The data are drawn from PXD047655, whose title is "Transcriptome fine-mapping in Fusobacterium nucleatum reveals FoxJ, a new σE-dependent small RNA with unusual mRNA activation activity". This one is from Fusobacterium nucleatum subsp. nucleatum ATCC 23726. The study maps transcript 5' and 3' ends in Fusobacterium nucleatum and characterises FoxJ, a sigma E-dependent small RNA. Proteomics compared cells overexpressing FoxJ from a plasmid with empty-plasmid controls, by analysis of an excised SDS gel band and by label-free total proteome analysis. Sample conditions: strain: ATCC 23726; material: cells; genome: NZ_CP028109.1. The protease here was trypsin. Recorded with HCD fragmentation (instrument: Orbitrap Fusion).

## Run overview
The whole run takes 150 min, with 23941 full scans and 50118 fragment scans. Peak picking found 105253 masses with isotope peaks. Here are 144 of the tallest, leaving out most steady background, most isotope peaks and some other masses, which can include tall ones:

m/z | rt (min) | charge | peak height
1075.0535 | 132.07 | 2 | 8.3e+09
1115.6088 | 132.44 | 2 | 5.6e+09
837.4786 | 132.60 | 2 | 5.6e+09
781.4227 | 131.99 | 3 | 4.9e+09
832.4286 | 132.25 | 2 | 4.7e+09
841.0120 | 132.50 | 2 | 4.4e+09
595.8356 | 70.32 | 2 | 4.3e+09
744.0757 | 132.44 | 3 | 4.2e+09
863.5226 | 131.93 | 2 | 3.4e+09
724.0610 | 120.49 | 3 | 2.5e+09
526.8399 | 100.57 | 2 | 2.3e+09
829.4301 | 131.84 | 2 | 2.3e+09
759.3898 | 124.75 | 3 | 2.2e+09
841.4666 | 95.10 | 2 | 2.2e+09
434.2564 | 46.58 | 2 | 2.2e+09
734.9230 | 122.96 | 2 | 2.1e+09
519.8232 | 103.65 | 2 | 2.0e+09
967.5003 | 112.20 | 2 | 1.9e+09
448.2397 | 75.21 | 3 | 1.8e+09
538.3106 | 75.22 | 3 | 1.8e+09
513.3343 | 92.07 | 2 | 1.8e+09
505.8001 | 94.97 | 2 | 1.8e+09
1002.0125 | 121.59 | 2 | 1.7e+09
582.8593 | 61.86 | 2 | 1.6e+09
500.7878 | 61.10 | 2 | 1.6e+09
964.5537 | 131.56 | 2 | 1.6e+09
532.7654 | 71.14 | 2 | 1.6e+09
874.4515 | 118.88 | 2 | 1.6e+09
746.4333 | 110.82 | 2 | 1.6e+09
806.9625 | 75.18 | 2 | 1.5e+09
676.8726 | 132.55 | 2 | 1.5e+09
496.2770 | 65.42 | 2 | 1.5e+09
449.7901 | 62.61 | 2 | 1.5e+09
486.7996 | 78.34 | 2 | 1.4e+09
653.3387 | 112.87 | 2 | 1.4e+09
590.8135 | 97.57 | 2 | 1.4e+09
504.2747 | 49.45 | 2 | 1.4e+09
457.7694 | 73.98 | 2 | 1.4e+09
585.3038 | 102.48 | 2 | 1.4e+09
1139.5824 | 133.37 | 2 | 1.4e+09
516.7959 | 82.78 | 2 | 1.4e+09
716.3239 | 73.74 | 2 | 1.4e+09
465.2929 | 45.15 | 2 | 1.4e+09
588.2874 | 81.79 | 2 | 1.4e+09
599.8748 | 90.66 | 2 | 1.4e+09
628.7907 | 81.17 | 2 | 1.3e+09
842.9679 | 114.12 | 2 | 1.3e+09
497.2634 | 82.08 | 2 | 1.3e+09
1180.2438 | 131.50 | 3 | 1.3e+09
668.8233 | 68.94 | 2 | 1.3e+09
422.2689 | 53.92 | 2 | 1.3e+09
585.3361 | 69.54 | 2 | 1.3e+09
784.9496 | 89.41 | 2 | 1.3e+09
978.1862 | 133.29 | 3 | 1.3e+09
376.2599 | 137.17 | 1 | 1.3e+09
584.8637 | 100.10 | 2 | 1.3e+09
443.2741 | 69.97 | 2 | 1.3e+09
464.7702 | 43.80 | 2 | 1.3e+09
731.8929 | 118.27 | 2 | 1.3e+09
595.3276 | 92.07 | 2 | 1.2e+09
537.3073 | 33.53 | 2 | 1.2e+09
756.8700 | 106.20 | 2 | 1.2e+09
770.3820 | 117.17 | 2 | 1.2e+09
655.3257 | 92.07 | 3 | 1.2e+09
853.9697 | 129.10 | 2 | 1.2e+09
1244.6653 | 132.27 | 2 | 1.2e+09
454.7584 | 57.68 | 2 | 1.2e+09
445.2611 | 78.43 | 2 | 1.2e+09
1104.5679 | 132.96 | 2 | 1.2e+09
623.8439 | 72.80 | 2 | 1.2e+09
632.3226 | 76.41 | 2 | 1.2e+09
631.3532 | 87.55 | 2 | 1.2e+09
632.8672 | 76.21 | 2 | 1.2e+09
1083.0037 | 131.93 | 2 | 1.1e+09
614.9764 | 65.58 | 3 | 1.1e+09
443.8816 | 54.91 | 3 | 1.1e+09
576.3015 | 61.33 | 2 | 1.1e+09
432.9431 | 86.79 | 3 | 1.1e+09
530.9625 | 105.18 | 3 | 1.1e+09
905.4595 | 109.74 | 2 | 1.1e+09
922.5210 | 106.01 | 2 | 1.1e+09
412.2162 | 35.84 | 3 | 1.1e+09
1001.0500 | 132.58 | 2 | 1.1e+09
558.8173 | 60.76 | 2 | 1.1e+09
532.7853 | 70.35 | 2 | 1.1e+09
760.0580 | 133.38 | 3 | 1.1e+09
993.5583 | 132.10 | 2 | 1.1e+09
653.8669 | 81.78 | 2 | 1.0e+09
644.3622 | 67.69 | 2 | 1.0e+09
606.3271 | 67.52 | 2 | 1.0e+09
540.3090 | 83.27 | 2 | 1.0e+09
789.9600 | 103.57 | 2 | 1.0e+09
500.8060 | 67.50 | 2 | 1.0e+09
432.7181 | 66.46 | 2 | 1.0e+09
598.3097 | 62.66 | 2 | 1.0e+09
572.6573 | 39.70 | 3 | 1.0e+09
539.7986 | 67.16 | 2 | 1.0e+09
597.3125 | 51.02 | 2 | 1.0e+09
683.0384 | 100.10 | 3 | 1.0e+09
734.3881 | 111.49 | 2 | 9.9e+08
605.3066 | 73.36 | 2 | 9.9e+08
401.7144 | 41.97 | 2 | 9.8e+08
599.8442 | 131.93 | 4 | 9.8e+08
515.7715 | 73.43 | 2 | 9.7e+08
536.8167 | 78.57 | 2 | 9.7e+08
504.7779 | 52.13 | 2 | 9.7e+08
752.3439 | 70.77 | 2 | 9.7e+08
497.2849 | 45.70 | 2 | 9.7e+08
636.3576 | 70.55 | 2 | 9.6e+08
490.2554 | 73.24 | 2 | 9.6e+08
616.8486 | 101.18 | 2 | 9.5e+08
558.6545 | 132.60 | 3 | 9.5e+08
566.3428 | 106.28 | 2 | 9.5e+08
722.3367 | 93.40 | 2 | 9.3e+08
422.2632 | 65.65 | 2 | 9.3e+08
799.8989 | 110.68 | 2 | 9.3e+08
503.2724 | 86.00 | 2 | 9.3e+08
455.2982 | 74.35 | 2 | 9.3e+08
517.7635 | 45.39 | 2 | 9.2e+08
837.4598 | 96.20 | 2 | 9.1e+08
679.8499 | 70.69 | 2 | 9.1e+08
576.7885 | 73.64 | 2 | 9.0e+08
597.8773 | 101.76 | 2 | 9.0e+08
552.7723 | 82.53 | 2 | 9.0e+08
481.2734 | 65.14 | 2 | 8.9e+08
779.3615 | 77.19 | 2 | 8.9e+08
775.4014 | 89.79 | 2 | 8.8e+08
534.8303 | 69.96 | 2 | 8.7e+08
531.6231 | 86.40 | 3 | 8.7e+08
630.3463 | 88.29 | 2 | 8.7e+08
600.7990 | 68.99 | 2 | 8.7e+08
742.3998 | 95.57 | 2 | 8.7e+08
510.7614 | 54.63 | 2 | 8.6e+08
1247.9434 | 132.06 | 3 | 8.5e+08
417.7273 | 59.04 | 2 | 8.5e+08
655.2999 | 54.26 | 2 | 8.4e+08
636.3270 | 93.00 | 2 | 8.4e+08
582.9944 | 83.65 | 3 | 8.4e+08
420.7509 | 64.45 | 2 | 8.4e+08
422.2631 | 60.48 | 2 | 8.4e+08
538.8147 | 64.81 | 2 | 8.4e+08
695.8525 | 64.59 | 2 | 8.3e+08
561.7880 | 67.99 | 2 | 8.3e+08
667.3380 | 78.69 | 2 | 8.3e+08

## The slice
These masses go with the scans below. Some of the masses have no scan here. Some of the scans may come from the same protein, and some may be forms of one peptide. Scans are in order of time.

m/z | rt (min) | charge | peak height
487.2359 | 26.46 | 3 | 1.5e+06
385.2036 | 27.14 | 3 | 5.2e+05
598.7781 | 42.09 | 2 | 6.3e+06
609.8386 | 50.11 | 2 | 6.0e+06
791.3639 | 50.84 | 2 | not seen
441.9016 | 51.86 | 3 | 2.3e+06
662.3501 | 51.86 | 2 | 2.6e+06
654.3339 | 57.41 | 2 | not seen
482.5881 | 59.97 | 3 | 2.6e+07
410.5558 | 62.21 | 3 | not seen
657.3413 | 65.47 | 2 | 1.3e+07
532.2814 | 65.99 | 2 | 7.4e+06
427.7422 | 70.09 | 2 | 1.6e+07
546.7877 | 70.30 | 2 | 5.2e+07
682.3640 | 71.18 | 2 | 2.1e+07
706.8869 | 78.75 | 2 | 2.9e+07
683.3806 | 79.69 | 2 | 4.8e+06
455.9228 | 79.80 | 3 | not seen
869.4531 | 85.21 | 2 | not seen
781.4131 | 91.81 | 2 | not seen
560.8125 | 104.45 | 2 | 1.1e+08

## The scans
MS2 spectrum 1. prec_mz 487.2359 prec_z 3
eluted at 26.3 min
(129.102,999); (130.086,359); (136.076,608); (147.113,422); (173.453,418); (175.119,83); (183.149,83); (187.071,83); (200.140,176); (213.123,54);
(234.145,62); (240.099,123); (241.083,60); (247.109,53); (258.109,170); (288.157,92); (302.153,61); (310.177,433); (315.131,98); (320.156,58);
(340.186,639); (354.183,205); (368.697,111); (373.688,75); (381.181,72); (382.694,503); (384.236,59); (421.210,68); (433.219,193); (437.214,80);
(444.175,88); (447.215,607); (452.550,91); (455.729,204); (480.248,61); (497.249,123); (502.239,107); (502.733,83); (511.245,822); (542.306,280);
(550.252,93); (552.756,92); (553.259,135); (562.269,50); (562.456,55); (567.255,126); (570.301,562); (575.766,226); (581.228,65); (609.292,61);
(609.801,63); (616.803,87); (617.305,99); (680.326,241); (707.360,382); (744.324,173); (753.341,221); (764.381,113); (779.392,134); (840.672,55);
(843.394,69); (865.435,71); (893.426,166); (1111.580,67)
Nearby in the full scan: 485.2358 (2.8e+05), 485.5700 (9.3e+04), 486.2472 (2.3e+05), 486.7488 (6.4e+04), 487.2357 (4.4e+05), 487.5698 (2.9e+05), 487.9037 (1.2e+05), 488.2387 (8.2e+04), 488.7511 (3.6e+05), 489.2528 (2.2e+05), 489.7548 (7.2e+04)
Fragment matches: y(1)-18 129.10 | y(1)-17 130.09 | immonium Y 136.08 | y(1) 147.11 | GE internal 187.07 | a(2) 200.14 | EQ-18 internal 240.10 | EQ internal 258.11 | y(2) 310.18 | GEQ internal 315.13 | b(6)(2+) 354.18 | b(7)-18(2+) 373.69 | b(7)(2+) 382.69 | b(3) 384.24 | y(3)-18 421.21 | GEQE internal 444.18 | b(8)(2+) 447.22 | b(9)-18(2+) 502.24 | b(9)-17(2+) 502.73 | b(9)(2+) 511.25 | a(5) 542.31 | y(4)-17 550.25 | b(10)-17(2+) 567.26 | b(5) 570.30 | b(10)(2+) 575.77 | b(6) 707.36 | y(6) 753.34 | b(7) 764.38 | a(8) 865.44 | b(8) 893.43
Candidates, best first:
- NIRGEHGEQEYK 99%

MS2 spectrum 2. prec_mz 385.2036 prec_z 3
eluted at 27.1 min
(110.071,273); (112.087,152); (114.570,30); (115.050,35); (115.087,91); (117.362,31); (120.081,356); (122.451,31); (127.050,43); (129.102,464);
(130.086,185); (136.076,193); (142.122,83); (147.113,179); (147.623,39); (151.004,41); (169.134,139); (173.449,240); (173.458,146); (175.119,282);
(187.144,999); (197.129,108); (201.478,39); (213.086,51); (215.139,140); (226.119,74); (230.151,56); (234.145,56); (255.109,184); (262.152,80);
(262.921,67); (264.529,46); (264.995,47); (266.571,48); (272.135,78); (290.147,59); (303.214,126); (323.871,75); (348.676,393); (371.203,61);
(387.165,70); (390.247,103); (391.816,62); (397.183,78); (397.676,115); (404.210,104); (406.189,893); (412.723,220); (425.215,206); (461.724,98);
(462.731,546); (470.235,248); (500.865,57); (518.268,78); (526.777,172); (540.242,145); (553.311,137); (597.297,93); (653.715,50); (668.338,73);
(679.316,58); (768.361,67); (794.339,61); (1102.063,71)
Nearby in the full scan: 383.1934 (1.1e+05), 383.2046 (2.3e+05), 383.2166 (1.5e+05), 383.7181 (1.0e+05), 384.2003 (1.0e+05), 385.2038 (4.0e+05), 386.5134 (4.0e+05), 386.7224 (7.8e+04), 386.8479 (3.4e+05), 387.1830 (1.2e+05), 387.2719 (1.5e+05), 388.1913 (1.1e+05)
Fragment matches: immonium R-17 112.09 | y(1)-18 129.10 | y(1)-17 130.09 | immonium Y 136.08 | y(1) 147.11 | a(2) 187.14 | b(2)-18 197.13 | b(2) 215.14 | y(2) 303.21 | DRD internal 387.17 | y(3) 390.25 | y(6)-17(2+) 404.21 | y(6)(2+) 412.72 | y(7)-17(2+) 461.72 | y(7)(2+) 470.24 | y(8)-17(2+) 518.27 | y(8)(2+) 526.78 | y(4) 553.31 | y(5) 668.34
Candidates, best first:
- TLDRDYSRK 99%

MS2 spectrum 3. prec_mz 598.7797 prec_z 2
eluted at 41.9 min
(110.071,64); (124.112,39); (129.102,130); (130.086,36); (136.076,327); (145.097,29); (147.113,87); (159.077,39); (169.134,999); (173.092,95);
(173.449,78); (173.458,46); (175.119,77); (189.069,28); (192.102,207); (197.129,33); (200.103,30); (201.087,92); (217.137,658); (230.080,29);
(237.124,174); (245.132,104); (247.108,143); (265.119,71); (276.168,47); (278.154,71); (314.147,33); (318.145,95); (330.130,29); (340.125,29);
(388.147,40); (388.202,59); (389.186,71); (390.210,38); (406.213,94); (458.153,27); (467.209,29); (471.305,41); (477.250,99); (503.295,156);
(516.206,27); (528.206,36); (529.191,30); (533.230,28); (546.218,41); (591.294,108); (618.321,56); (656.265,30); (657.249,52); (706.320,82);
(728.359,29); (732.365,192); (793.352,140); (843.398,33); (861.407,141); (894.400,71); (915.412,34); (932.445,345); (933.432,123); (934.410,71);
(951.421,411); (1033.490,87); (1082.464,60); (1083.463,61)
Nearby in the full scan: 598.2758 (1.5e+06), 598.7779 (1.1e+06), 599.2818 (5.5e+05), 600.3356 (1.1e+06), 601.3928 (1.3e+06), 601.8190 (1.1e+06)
Fragment matches: immonium Y 136.08 | y(1) 175.12 | a(2) 237.12 | b(2)-18 247.11 | b(2) 265.12 | y(2) 276.17 | b(3)-18 318.15 | y(3) 390.21 | y(4) 503.30 | y(5) 618.32 | y(6) 732.37 | y(7)-18 843.40 | y(7) 861.41 | y(8)-17 915.41 | y(8) 932.45 | y(9) 1033.49
Candidates, best first:
- YTAENDLNTR 99%
Likely co-fragmented peptide: LMGTSDNAQMK (2+, m/z 598.28): y(1) 147.11 | b(2) 245.13 | y(2) 278.15 | y(3) 406.21 | y(4) 477.25 | y(5) 591.29 | y(6) 706.32 | y(7) 793.35 | y(8) 894.40 | y(9) 951.42 | y(10) 1082.46

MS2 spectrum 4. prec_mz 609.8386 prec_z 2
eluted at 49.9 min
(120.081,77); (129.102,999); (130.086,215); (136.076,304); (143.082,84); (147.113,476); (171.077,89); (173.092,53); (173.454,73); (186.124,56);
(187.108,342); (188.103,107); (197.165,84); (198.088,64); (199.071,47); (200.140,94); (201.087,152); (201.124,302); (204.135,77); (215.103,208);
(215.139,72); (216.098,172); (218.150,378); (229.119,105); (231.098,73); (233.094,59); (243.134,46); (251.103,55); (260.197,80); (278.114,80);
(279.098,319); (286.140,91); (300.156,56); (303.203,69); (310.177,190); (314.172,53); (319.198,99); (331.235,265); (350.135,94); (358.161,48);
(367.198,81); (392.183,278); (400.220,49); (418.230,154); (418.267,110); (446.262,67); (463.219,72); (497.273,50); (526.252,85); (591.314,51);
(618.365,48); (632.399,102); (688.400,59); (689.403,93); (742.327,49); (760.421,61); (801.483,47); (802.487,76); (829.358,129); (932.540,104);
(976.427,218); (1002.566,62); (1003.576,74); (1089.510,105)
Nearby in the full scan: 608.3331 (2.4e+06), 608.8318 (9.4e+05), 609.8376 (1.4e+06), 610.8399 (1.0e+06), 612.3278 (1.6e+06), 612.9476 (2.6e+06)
Fragment matches: y(1)-18 129.10 | y(1)-17 130.09 | y(1) 147.11 | a(2) 188.10 | b(2)-18 198.09 | b(2)-17 199.07 | y(2)-18 200.14 | y(2)-17 201.12 | b(2) 216.10 | y(2) 218.15 | y(3) 319.20 | y(4) 418.27 | y(6) 632.40 | y(9) 932.54 | y(10) 1003.58
Candidates, best first:
- NTASNVTIVTAK 99%
Likely co-fragmented peptide: KLFSTDSEYK (2+, m/z 609.31): y(2) 310.18 | y(4) 526.25 | y(6) 742.33 | y(7) 829.36 | y(8) 976.43 | y(9) 1089.51

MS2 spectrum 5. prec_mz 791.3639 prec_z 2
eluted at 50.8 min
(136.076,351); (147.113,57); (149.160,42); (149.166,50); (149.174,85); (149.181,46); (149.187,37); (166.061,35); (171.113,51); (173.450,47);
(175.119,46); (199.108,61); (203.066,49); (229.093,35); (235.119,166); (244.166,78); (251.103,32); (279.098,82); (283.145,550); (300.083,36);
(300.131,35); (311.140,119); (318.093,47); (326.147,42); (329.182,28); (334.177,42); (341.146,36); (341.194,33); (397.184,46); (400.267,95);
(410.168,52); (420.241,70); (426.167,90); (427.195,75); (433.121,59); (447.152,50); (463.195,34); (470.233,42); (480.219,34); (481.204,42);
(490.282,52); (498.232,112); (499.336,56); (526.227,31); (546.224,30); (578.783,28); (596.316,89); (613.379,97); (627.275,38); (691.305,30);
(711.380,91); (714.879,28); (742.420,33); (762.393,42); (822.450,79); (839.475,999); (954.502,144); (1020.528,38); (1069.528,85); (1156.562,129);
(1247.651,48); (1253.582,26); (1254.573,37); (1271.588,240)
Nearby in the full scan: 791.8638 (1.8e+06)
Fragment matches: immonium Y 136.08 | y(1) 147.11 | DS internal 203.07 | y(2) 244.17 | YD-28 internal 251.10 | YD internal 279.10 | a(2) 283.15 | DSD-18 internal 300.08 | b(2) 311.14 | DSD internal 318.09 | PEN internal 341.15 | y(3) 400.27 | y(7)(2+) 420.24 | b(3) 426.17 | DSDD internal 433.12 | y(4) 499.34 | y(10)(2+) 578.78 | PENVR internal 596.32 | y(5) 613.38 | y(6) 742.42 | y(7)-17 822.45 | y(7) 839.48 | y(8) 954.50 | y(9) 1069.53 | y(10) 1156.56 | y(11)-18 1253.58 | y(11)-17 1254.57 | y(11) 1271.59
Candidates, best first:
- FYDSDDPENVRPK 99%

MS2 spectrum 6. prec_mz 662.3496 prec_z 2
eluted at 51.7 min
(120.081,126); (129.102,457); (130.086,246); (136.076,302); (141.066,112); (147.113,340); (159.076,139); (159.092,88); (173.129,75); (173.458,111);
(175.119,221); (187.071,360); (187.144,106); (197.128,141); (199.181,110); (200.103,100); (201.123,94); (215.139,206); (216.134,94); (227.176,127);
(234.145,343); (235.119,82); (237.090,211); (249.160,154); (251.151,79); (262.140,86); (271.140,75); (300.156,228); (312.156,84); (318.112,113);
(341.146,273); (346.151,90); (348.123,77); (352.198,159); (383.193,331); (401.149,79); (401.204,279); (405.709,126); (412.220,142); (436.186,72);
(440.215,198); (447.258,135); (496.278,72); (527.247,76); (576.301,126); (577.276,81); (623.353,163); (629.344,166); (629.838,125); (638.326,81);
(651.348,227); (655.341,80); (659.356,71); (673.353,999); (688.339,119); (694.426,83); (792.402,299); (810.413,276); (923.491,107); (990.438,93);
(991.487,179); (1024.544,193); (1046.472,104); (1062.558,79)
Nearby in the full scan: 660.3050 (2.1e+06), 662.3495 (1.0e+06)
Fragment matches: y(1)-18 129.10 | y(1)-17 130.09 | y(1) 147.11 | a(2) 159.08 | b(2) 187.07 | IT-28 internal 187.14 | IT-18 internal 197.13 | IT internal 215.14 | y(2)-18 216.13 | y(2) 234.15 | HP internal 235.12 | LH internal 251.15 | b(3) 300.16 | PEN internal 341.15 | TLH internal 352.20 | b(4)-18 383.19 | b(4) 401.20 | y(7)(2+) 405.71 | PENV internal 440.22 | y(4) 447.26 | b(5)-18 496.28 | PENVS internal 527.25 | y(5) 576.30 | a(6) 623.35 | b(6) 651.35 | y(6)-18 655.34 | y(6) 673.35 | y(7)-18 792.40 | y(7) 810.41 | y(8) 923.49 | b(9) 991.49 | y(9) 1024.54
Candidates, best first:
- GEITLHPENVSK 99%

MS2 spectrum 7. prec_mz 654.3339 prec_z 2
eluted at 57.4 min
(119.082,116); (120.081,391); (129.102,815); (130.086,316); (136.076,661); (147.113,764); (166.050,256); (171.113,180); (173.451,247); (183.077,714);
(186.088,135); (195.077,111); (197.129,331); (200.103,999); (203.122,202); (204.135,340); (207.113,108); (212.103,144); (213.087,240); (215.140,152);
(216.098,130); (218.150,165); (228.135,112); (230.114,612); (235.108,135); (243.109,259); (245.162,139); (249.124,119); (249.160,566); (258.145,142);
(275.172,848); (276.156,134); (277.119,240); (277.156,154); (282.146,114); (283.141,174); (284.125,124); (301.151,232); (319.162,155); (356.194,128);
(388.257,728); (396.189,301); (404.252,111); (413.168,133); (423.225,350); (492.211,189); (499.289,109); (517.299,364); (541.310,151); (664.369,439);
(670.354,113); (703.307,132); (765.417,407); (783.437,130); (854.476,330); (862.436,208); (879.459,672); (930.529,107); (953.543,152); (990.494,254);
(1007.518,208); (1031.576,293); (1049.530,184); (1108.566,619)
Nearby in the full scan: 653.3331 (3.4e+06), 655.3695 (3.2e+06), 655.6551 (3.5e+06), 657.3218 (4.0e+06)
Fragment matches: immonium F 120.08 | y(1)-18 129.10 | y(1)-17 130.09 | y(1) 147.11 | b(2)-17 183.08 | b(2) 200.10 | QT-18 internal 212.10 | NT internal 216.10 | y(2) 218.15 | QT internal 230.11 | QN internal 243.11 | TF internal 249.12 | y(3)-17 258.15 | y(3) 275.17 | FE internal 277.12 | b(3)-18 283.14 | b(3)-17 284.13 | b(3) 301.15 | y(4) 388.26 | NTFE internal 492.21 | y(5)-18 499.29 | y(5) 517.30 | y(6) 664.37 | y(7) 765.42 | y(8)-17 862.44 | y(8) 879.46 | y(9)-17 990.49 | y(9) 1007.52 | y(10) 1108.57
Candidates, best first:
- AQTQNTFEIGAK 99%
Likely co-fragmented peptide: IGGQVALEHSIGK (2+, m/z 654.87): b(2) 171.11 | y(2) 204.14 | b(3) 228.14 | b(4) 356.19 | y(4) 404.25 | y(5) 541.31 | y(6) 670.35 | y(7) 783.44 | y(8) 854.48 | y(9) 953.54

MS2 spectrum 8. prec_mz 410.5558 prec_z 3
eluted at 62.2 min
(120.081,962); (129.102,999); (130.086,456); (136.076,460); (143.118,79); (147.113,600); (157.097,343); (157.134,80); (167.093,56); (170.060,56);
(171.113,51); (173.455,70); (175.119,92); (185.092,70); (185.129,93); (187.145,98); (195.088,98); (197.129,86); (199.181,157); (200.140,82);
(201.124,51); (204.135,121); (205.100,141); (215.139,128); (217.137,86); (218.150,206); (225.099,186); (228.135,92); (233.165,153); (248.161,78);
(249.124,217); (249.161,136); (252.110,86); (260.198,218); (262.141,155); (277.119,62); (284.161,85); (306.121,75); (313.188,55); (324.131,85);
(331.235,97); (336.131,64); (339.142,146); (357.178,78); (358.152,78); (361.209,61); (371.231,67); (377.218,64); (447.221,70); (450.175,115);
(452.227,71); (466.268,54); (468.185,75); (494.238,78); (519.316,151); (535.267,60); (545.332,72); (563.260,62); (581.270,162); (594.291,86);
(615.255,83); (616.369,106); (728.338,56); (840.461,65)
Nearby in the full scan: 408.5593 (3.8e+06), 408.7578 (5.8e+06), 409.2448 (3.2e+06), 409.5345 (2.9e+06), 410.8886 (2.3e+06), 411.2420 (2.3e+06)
Fragment matches: immonium F 120.08 | y(1)-18 129.10 | y(1)-17 130.09 | y(1) 147.11 | a(2) 233.17 | y(2) 260.20 | SHN internal 339.14 | NLE internal 357.18 | y(3)-18 371.23 | y(6)(2+) 377.22 | SHNL internal 452.23 | ESHN internal 468.19 | HNLE internal 494.24 | y(5) 616.37 | b(6) 728.34 | y(7) 840.46
Candidates, best first:
- IFESHNLELK 99%

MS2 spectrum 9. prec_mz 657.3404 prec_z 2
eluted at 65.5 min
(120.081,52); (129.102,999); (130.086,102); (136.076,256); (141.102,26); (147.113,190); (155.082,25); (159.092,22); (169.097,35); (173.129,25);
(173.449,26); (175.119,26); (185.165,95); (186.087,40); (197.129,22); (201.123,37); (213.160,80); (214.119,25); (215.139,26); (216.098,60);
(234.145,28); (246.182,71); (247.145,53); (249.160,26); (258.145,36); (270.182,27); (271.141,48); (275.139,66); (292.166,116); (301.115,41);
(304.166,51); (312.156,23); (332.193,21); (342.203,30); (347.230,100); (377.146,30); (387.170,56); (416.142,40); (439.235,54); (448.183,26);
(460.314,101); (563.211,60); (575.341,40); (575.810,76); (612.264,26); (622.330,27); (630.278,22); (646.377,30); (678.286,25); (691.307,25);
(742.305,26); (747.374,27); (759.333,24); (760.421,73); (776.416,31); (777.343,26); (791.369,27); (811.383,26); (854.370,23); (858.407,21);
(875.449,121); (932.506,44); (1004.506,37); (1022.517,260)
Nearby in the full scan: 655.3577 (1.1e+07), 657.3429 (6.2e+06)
Fragment matches: immonium F 120.08 | y(1)-18 129.10 | y(1)-17 130.09 | immonium Y 136.08 | y(1) 147.11 | TV-28 internal 173.13 | NA internal 186.09 | LT-18 internal 197.13 | TV internal 201.12 | LT internal 215.14 | y(2) 246.18 | b(2)-17 275.14 | b(2) 292.17 | DNA internal 301.12 | y(3) 347.23 | FDN internal 377.15 | DNAD internal 416.14 | b(3) 439.24 | FDNA internal 448.18 | y(4) 460.31 | y(5) 575.34 | y(10)(2+) 575.81 | y(6) 646.38 | y(7) 760.42 | b(7) 854.37 | y(8) 875.45 | y(9)-18 1004.51 | y(9) 1022.52
Candidates, best first:
- YKFDNADLTVK 99%

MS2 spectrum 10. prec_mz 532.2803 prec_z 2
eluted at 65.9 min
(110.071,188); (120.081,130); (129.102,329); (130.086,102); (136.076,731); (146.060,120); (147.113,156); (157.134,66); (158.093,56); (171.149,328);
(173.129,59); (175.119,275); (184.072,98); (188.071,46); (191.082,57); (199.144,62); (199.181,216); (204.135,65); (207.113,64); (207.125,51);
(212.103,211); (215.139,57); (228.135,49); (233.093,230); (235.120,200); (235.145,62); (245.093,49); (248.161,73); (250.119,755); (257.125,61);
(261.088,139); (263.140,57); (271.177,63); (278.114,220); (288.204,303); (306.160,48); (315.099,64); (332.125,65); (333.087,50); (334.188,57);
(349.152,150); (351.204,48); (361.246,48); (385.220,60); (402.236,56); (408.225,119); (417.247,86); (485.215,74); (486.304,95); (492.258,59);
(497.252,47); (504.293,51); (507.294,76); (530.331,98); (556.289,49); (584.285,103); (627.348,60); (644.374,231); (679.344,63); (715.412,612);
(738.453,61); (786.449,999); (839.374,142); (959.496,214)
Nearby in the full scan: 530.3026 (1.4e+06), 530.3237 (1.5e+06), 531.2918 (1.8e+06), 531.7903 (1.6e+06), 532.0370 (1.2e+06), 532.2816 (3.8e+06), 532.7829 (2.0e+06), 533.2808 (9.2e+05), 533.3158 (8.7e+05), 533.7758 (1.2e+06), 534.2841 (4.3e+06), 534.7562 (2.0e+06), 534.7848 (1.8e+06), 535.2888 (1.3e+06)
Fragment matches: immonium Y 136.08 | y(1)-17 158.09 | y(1) 175.12 | NL internal 228.14 | a(2) 250.12 | AAN internal 257.13 | b(2)-17 261.09 | y(2)-17 271.18 | b(2) 278.11 | y(2) 288.20 | b(3)-17 332.13 | b(3) 349.15 | y(3) 417.25 | y(4) 530.33 | y(5)-17 627.35 | y(5) 644.37 | y(6) 715.41 | y(7) 786.45
Candidates, best first:
- NYAANLELR 99%

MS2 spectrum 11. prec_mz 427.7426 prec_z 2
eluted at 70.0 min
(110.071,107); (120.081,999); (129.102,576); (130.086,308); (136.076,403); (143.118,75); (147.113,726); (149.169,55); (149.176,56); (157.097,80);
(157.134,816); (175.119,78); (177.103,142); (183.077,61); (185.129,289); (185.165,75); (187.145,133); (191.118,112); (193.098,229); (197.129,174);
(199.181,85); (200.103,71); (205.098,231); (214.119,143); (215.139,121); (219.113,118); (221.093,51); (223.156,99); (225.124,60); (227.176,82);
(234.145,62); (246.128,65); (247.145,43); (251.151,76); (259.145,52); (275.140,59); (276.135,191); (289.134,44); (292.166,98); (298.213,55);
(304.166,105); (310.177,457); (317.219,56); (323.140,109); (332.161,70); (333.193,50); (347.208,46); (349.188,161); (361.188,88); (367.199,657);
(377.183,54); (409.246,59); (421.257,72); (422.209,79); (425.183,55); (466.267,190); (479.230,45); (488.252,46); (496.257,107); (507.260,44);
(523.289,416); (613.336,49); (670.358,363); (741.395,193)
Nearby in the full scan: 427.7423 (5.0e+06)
Fragment matches: immonium F 120.08 | y(1)-18 129.10 | y(1)-17 130.09 | immonium Y 136.08 | y(1) 147.11 | GV internal 157.10 | a(2) 157.13 | FG-28 internal 177.10 | b(2) 185.13 | AF-28 internal 191.12 | GY-28 internal 193.10 | FG internal 205.10 | GVG internal 214.12 | AF internal 219.11 | GY internal 221.09 | y(4)-17(2+) 225.12 | AFG internal 276.14 | y(2)-18 292.17 | FGV internal 304.17 | y(2) 310.18 | y(3)-18 349.19 | FGVG internal 361.19 | y(3) 367.20 | GVGY internal 377.18 | y(4) 466.27 | y(5) 523.29 | y(6) 670.36 | y(7) 741.40
Candidates, best first:
- LAFGVGYK 99%

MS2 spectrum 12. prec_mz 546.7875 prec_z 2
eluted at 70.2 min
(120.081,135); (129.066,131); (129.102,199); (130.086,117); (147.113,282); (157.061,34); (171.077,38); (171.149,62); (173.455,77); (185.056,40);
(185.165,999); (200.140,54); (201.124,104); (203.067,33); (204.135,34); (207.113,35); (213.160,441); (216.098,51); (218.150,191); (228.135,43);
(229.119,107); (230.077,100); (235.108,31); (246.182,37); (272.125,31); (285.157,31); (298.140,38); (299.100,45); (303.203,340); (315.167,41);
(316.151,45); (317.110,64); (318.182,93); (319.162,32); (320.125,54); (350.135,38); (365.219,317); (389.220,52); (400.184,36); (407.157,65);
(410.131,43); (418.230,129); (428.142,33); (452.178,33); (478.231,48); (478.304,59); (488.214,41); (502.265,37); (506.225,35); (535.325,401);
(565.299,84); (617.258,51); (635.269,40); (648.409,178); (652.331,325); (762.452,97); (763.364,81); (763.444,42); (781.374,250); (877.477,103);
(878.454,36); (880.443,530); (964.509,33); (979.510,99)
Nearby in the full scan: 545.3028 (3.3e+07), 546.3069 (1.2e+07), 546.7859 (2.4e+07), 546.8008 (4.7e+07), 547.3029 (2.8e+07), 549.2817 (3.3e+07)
Fragment matches: immonium F 120.08 | y(1)-18 129.10 | y(1)-17 130.09 | y(1) 147.11 | a(2) 200.14 | y(2)-17 201.12 | y(2) 218.15 | b(2) 228.14 | NGL internal 285.16 | a(3) 315.17 | GLF internal 318.18 | y(3) 365.22 | GLFA internal 389.22 | y(4) 478.30 | y(5) 535.33
Candidates, best first:
- K(+42.01)GDTNGLFAK 60%
- (+42.01)-KGDTNGLFAK 40%
Likely co-fragmented peptide: IVVESFDGVK (2+, m/z 546.80): b(2) 213.16 | y(2) 246.18 | y(3) 303.20 | y(4) 418.23 | y(5) 565.30 | y(6) 652.33 | y(7) 781.37 | y(8) 880.44 | y(9) 979.51

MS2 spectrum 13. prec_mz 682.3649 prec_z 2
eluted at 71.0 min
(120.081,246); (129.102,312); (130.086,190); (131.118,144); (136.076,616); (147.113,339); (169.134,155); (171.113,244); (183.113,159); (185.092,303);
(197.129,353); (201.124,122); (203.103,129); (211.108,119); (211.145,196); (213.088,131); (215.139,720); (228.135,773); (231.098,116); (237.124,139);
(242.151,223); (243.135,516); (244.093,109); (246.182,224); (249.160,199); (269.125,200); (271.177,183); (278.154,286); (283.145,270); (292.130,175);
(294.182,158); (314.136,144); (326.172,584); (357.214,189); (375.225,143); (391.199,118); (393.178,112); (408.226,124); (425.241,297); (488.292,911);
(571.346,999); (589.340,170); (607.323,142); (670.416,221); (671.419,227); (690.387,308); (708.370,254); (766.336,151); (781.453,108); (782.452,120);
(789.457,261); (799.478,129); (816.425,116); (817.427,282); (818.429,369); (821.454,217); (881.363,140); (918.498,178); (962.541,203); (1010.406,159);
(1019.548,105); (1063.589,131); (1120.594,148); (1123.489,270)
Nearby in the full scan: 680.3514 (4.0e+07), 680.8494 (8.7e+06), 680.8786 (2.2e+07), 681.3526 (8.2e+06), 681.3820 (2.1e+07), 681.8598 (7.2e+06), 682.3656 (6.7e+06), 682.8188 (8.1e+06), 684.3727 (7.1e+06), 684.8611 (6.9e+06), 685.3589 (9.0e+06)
Fragment matches: immonium F 120.08 | y(1)-18 129.10 | y(1)-17 130.09 | y(1) 147.11 | b(2)-17 211.11 | b(2) 228.14 | y(2) 294.18 | y(3)-17 391.20 | y(3) 408.23 | y(5) 607.32 | y(6) 708.37 | y(7) 821.45
Candidates, best first:
- LNESVITAQNFK 98%
Likely co-fragmented peptide: LETTEVTTPLMK (2+, m/z 681.86): b(2) 243.14 | y(2) 278.15 | y(4) 488.29 | y(5) 589.34 | y(6) 690.39 | y(7) 789.46 | y(8) 918.50 | y(9) 1019.55 | y(10) 1120.59

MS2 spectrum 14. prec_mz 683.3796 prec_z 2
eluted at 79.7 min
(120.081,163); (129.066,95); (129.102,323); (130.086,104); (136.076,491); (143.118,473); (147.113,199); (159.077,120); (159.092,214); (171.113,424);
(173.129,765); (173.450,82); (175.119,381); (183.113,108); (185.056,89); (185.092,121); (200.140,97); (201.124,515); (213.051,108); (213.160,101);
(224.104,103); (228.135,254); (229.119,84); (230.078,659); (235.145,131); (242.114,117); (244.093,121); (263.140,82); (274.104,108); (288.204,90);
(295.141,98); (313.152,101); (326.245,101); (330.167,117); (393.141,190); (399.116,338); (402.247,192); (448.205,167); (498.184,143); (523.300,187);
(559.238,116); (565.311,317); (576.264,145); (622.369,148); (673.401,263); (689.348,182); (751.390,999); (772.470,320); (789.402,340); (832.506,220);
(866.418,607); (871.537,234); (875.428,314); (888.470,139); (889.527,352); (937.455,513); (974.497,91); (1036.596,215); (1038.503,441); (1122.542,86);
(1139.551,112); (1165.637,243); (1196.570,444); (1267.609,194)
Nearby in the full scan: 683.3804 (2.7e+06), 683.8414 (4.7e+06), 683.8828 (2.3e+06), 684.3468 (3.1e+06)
Fragment matches: immonium F 120.08 | y(1)-18 129.10 | y(1)-17 130.09 | immonium Y 136.08 | y(1) 147.11 | a(2) 173.13 | b(2)-18 183.11 | b(2) 201.12 | b(3) 330.17 | y(4) 523.30 | y(5) 622.37 | y(7) 832.51 | y(8) 889.53 | y(9) 1036.60 | y(10) 1165.64
Candidates, best first:
- TVEFGPLVYGRK 99%

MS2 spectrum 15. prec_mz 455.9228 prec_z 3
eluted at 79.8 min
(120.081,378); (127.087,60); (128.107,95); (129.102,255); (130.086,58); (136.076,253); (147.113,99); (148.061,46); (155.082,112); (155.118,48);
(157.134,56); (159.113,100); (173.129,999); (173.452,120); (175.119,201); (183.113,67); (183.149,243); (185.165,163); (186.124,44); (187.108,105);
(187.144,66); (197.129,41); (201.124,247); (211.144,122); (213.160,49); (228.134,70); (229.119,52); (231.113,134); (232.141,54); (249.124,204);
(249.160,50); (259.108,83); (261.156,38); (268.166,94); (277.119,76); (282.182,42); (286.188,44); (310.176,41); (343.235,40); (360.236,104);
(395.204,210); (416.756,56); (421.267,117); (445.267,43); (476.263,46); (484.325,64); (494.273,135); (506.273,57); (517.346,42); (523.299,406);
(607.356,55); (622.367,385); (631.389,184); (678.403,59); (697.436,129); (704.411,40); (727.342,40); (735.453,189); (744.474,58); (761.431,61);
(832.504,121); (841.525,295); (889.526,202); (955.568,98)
The same neutral mass as scan 14, at another charge and at about the same time. Shared peaks include that scan's b(2), y(1), y(4), y(5), y(7) and y(8).
Fragment matches: immonium F 120.08 | GP-28 internal 127.09 | y(1)-18 129.10 | y(1)-17 130.09 | immonium Y 136.08 | y(1) 147.11 | GP internal 155.08 | a(2) 173.13 | b(2)-18 183.11 | PL-28 internal 183.15 | LV-28 internal 185.17 | b(2) 201.12 | PL internal 211.14 | LV internal 213.16 | VE internal 229.12 | EF-28 internal 249.12 | EF-18 internal 259.11 | GPL internal 268.17 | EF internal 277.12 | y(2)-17 286.19 | y(3) 360.24 | y(7)(2+) 416.76 | y(8)(2+) 445.27 | VYGR internal 476.26 | y(4)-17 506.27 | y(4) 523.30 | y(5) 622.37 | y(6) 735.45 | y(7) 832.50 | y(8) 889.53
Candidates, best first:
- TVEFGPLVYGRK 99%

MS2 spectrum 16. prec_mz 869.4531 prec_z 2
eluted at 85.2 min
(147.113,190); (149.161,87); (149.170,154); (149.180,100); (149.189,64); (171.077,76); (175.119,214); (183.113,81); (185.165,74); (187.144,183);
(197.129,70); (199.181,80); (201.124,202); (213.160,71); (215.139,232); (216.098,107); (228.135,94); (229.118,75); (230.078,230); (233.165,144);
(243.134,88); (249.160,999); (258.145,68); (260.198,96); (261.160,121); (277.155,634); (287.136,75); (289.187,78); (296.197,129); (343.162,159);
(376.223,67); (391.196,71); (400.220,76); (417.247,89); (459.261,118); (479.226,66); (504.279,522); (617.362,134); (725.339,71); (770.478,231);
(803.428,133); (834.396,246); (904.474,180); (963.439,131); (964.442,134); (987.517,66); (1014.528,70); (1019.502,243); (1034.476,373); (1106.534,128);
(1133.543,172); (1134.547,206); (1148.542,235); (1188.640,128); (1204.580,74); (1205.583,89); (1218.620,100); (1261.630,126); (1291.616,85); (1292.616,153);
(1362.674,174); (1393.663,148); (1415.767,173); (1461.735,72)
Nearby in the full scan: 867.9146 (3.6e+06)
Fragment matches: y(1) 147.11 | IV-28 internal 185.17 | TL-28 internal 187.14 | TL-18 internal 197.13 | y(2)-17 201.12 | IV internal 213.16 | TL internal 215.14 | SQ internal 216.10 | LE internal 243.13 | a(2) 249.16 | b(2) 277.16 | SQA internal 287.14 | y(3) 289.19 | b(3) 376.22 | y(4)-17 400.22 | y(4) 417.25 | b(4)-18 459.26 | y(5) 504.28 | y(6) 617.36 | y(8) 803.43 | y(9) 904.47 | y(10) 1019.50 | y(11) 1148.54 | y(12) 1261.63 | y(13) 1362.67 | y(14) 1461.74
Candidates, best first:
- YIVTLEDTGELSQAAK 99%
Likely co-fragmented peptide: NDITSAVAEGSADISER (2+, m/z 867.91): y(1) 175.12 | b(2) 230.08 | b(3) 343.16 | y(3) 391.20 | y(8) 834.40 | y(9) 963.44 | y(10) 1034.48 | y(11) 1133.54 | y(12) 1204.58 | y(13) 1291.62

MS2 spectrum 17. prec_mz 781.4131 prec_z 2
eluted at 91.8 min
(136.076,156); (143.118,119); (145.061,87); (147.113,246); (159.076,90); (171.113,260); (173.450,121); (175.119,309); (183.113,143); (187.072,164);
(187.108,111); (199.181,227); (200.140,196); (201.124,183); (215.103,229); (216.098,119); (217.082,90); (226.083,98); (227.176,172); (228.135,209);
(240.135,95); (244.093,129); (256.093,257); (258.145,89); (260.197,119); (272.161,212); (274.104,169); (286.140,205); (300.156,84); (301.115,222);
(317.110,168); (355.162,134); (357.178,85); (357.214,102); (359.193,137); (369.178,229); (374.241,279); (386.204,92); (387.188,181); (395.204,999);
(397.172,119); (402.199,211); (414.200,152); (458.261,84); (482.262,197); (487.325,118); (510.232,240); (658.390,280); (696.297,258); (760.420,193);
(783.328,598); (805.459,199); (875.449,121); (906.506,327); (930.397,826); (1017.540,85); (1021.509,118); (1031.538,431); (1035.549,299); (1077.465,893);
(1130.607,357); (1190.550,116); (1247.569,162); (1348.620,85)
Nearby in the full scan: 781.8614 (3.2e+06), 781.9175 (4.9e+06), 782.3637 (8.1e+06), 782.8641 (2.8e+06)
Fragment matches: a(2) 143.12 | y(1) 147.11 | b(2) 171.11 | y(2) 260.20 | a(3) 272.16 | b(3) 300.16 | GEN internal 301.12 | ENL internal 357.18 | y(3)-17 357.21 | y(3) 374.24 | a(4) 386.20 | b(4)-17 397.17 | b(4) 414.20 | y(4) 487.33 | y(6) 658.39 | y(7) 805.46 | y(8) 906.51 | y(9)-18 1017.54 | y(9) 1035.55
Candidates, best first:
- LGENLETFGNINIK 99%
Likely co-fragmented peptide: SGDGIVGVDIEETIR (2+, m/z 780.40): b(2) 145.06 | y(1) 175.12 | b(4) 317.11 | y(6) 760.42 | y(7) 875.45 | y(9) 1031.54 | y(10) 1130.61

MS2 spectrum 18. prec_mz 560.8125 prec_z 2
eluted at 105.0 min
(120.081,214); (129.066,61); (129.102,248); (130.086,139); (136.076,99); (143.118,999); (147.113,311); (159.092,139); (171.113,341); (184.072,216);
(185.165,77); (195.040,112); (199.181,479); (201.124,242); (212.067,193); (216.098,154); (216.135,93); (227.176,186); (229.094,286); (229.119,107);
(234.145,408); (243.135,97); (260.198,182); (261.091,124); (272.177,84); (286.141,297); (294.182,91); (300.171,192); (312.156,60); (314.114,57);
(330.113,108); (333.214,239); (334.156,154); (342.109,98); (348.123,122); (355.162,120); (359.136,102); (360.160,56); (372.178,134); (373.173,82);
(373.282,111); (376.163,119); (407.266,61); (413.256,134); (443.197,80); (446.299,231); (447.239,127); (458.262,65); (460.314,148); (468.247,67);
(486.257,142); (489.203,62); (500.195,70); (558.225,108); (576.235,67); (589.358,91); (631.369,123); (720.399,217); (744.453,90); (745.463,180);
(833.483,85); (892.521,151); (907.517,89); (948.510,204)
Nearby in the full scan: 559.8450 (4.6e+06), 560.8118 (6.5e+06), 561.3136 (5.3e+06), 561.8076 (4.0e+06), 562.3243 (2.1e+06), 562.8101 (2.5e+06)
Fragment matches: immonium F 120.08 | y(1)-18 129.10 | y(1)-17 130.09 | y(1) 147.11 | immonium W 159.09 | b(2)-17 212.07 | y(2)-18 216.14 | b(2) 229.09 | y(2) 234.15 | y(3) 333.21 | b(3)-17 359.14 | b(3) 376.16 | WLL internal 413.26 | y(4) 446.30 | FWL internal 447.24 | y(6) 745.46
Candidates, best first:
- NNFWLLVSK 99%
Likely co-fragmented peptide: AVDIMESLLK (2+, m/z 559.81): b(2) 171.11 | y(2) 260.20 | b(3) 286.14 | y(3) 373.28 | y(4) 460.31 | y(5) 589.36 | y(6) 720.40 | y(7) 833.48 | y(8) 948.51

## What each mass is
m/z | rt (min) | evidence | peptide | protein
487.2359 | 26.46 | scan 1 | NIRGEHGEQEYK | TonB-dependent receptor (D5REC6)
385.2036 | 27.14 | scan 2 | TLDRDYSRK | TonB-dependent receptor (D5REC6)
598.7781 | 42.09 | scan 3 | YTAENDLNTR | Outer membrane autotransporter barrel domain protein (D5RFW7)
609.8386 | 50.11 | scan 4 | NTASNVTIVTAK | TonB-dependent receptor (D5REC6)
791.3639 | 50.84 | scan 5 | FYDSDDPENVRPK | TonB-dependent receptor (D5REC6)
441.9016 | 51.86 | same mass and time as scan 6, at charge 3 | GEITLHPENVSK | Outer membrane autotransporter barrel domain protein (D5RFW7)
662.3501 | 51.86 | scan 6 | GEITLHPENVSK | Outer membrane autotransporter barrel domain protein (D5RFW7)
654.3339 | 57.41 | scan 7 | AQTQNTFEIGAK | TonB-dependent receptor (D5REC6)
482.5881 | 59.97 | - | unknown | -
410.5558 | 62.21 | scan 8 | IFESHNLELK | Outer membrane autotransporter barrel domain protein (D5RFW7)
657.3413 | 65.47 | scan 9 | YKFDNADLTVK | TonB-dependent receptor (D5REC6)
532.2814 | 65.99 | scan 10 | NYAANLELR | TonB-dependent receptor (D5REC6)
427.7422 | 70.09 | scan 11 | LAFGVGYK | TonB-dependent receptor (D5REC6)
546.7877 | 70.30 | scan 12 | K(+42.01)GDTNGLFAK (site uncertain) | Outer membrane autotransporter barrel domain protein (D5RFW7)
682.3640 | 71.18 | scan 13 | LNESVITAQNFK | TonB-dependent receptor (D5REC6)
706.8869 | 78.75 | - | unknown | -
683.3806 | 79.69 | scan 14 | TVEFGPLVYGRK | Outer membrane autotransporter barrel domain protein (D5RFW7)
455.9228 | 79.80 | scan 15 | TVEFGPLVYGRK | Outer membrane autotransporter barrel domain protein (D5RFW7)
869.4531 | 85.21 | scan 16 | YIVTLEDTGELSQAAK | Outer membrane autotransporter barrel domain protein (D5RFW7)
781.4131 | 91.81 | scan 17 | LGENLETFGNINIK | Outer membrane autotransporter barrel domain protein (D5RFW7)
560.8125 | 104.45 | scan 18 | NNFWLLVSK | Outer membrane autotransporter barrel domain protein (D5RFW7)

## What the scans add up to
- Scans 1, 2, 4, 5, 7, 9, 10, 11 and 13: 9 peptides of TonB-dependent receptor (HMPREF0397_1561, D5REC6). These scans cover residues 26-37, 42-53, 223-233, 304-312, 397-417, 453-464, 561-568 and 585-597 of its 660 residues.
- Scans 3, 6, 8, 12, 14, 15, 16, 17 and 18: 8 peptides of Outer membrane autotransporter barrel domain protein (HMPREF0397_2102, D5RFW7). These scans cover residues 1-10, 33-46, 306-317, 351-362, 370-385, 409-427 and 542-551 of its 649 residues.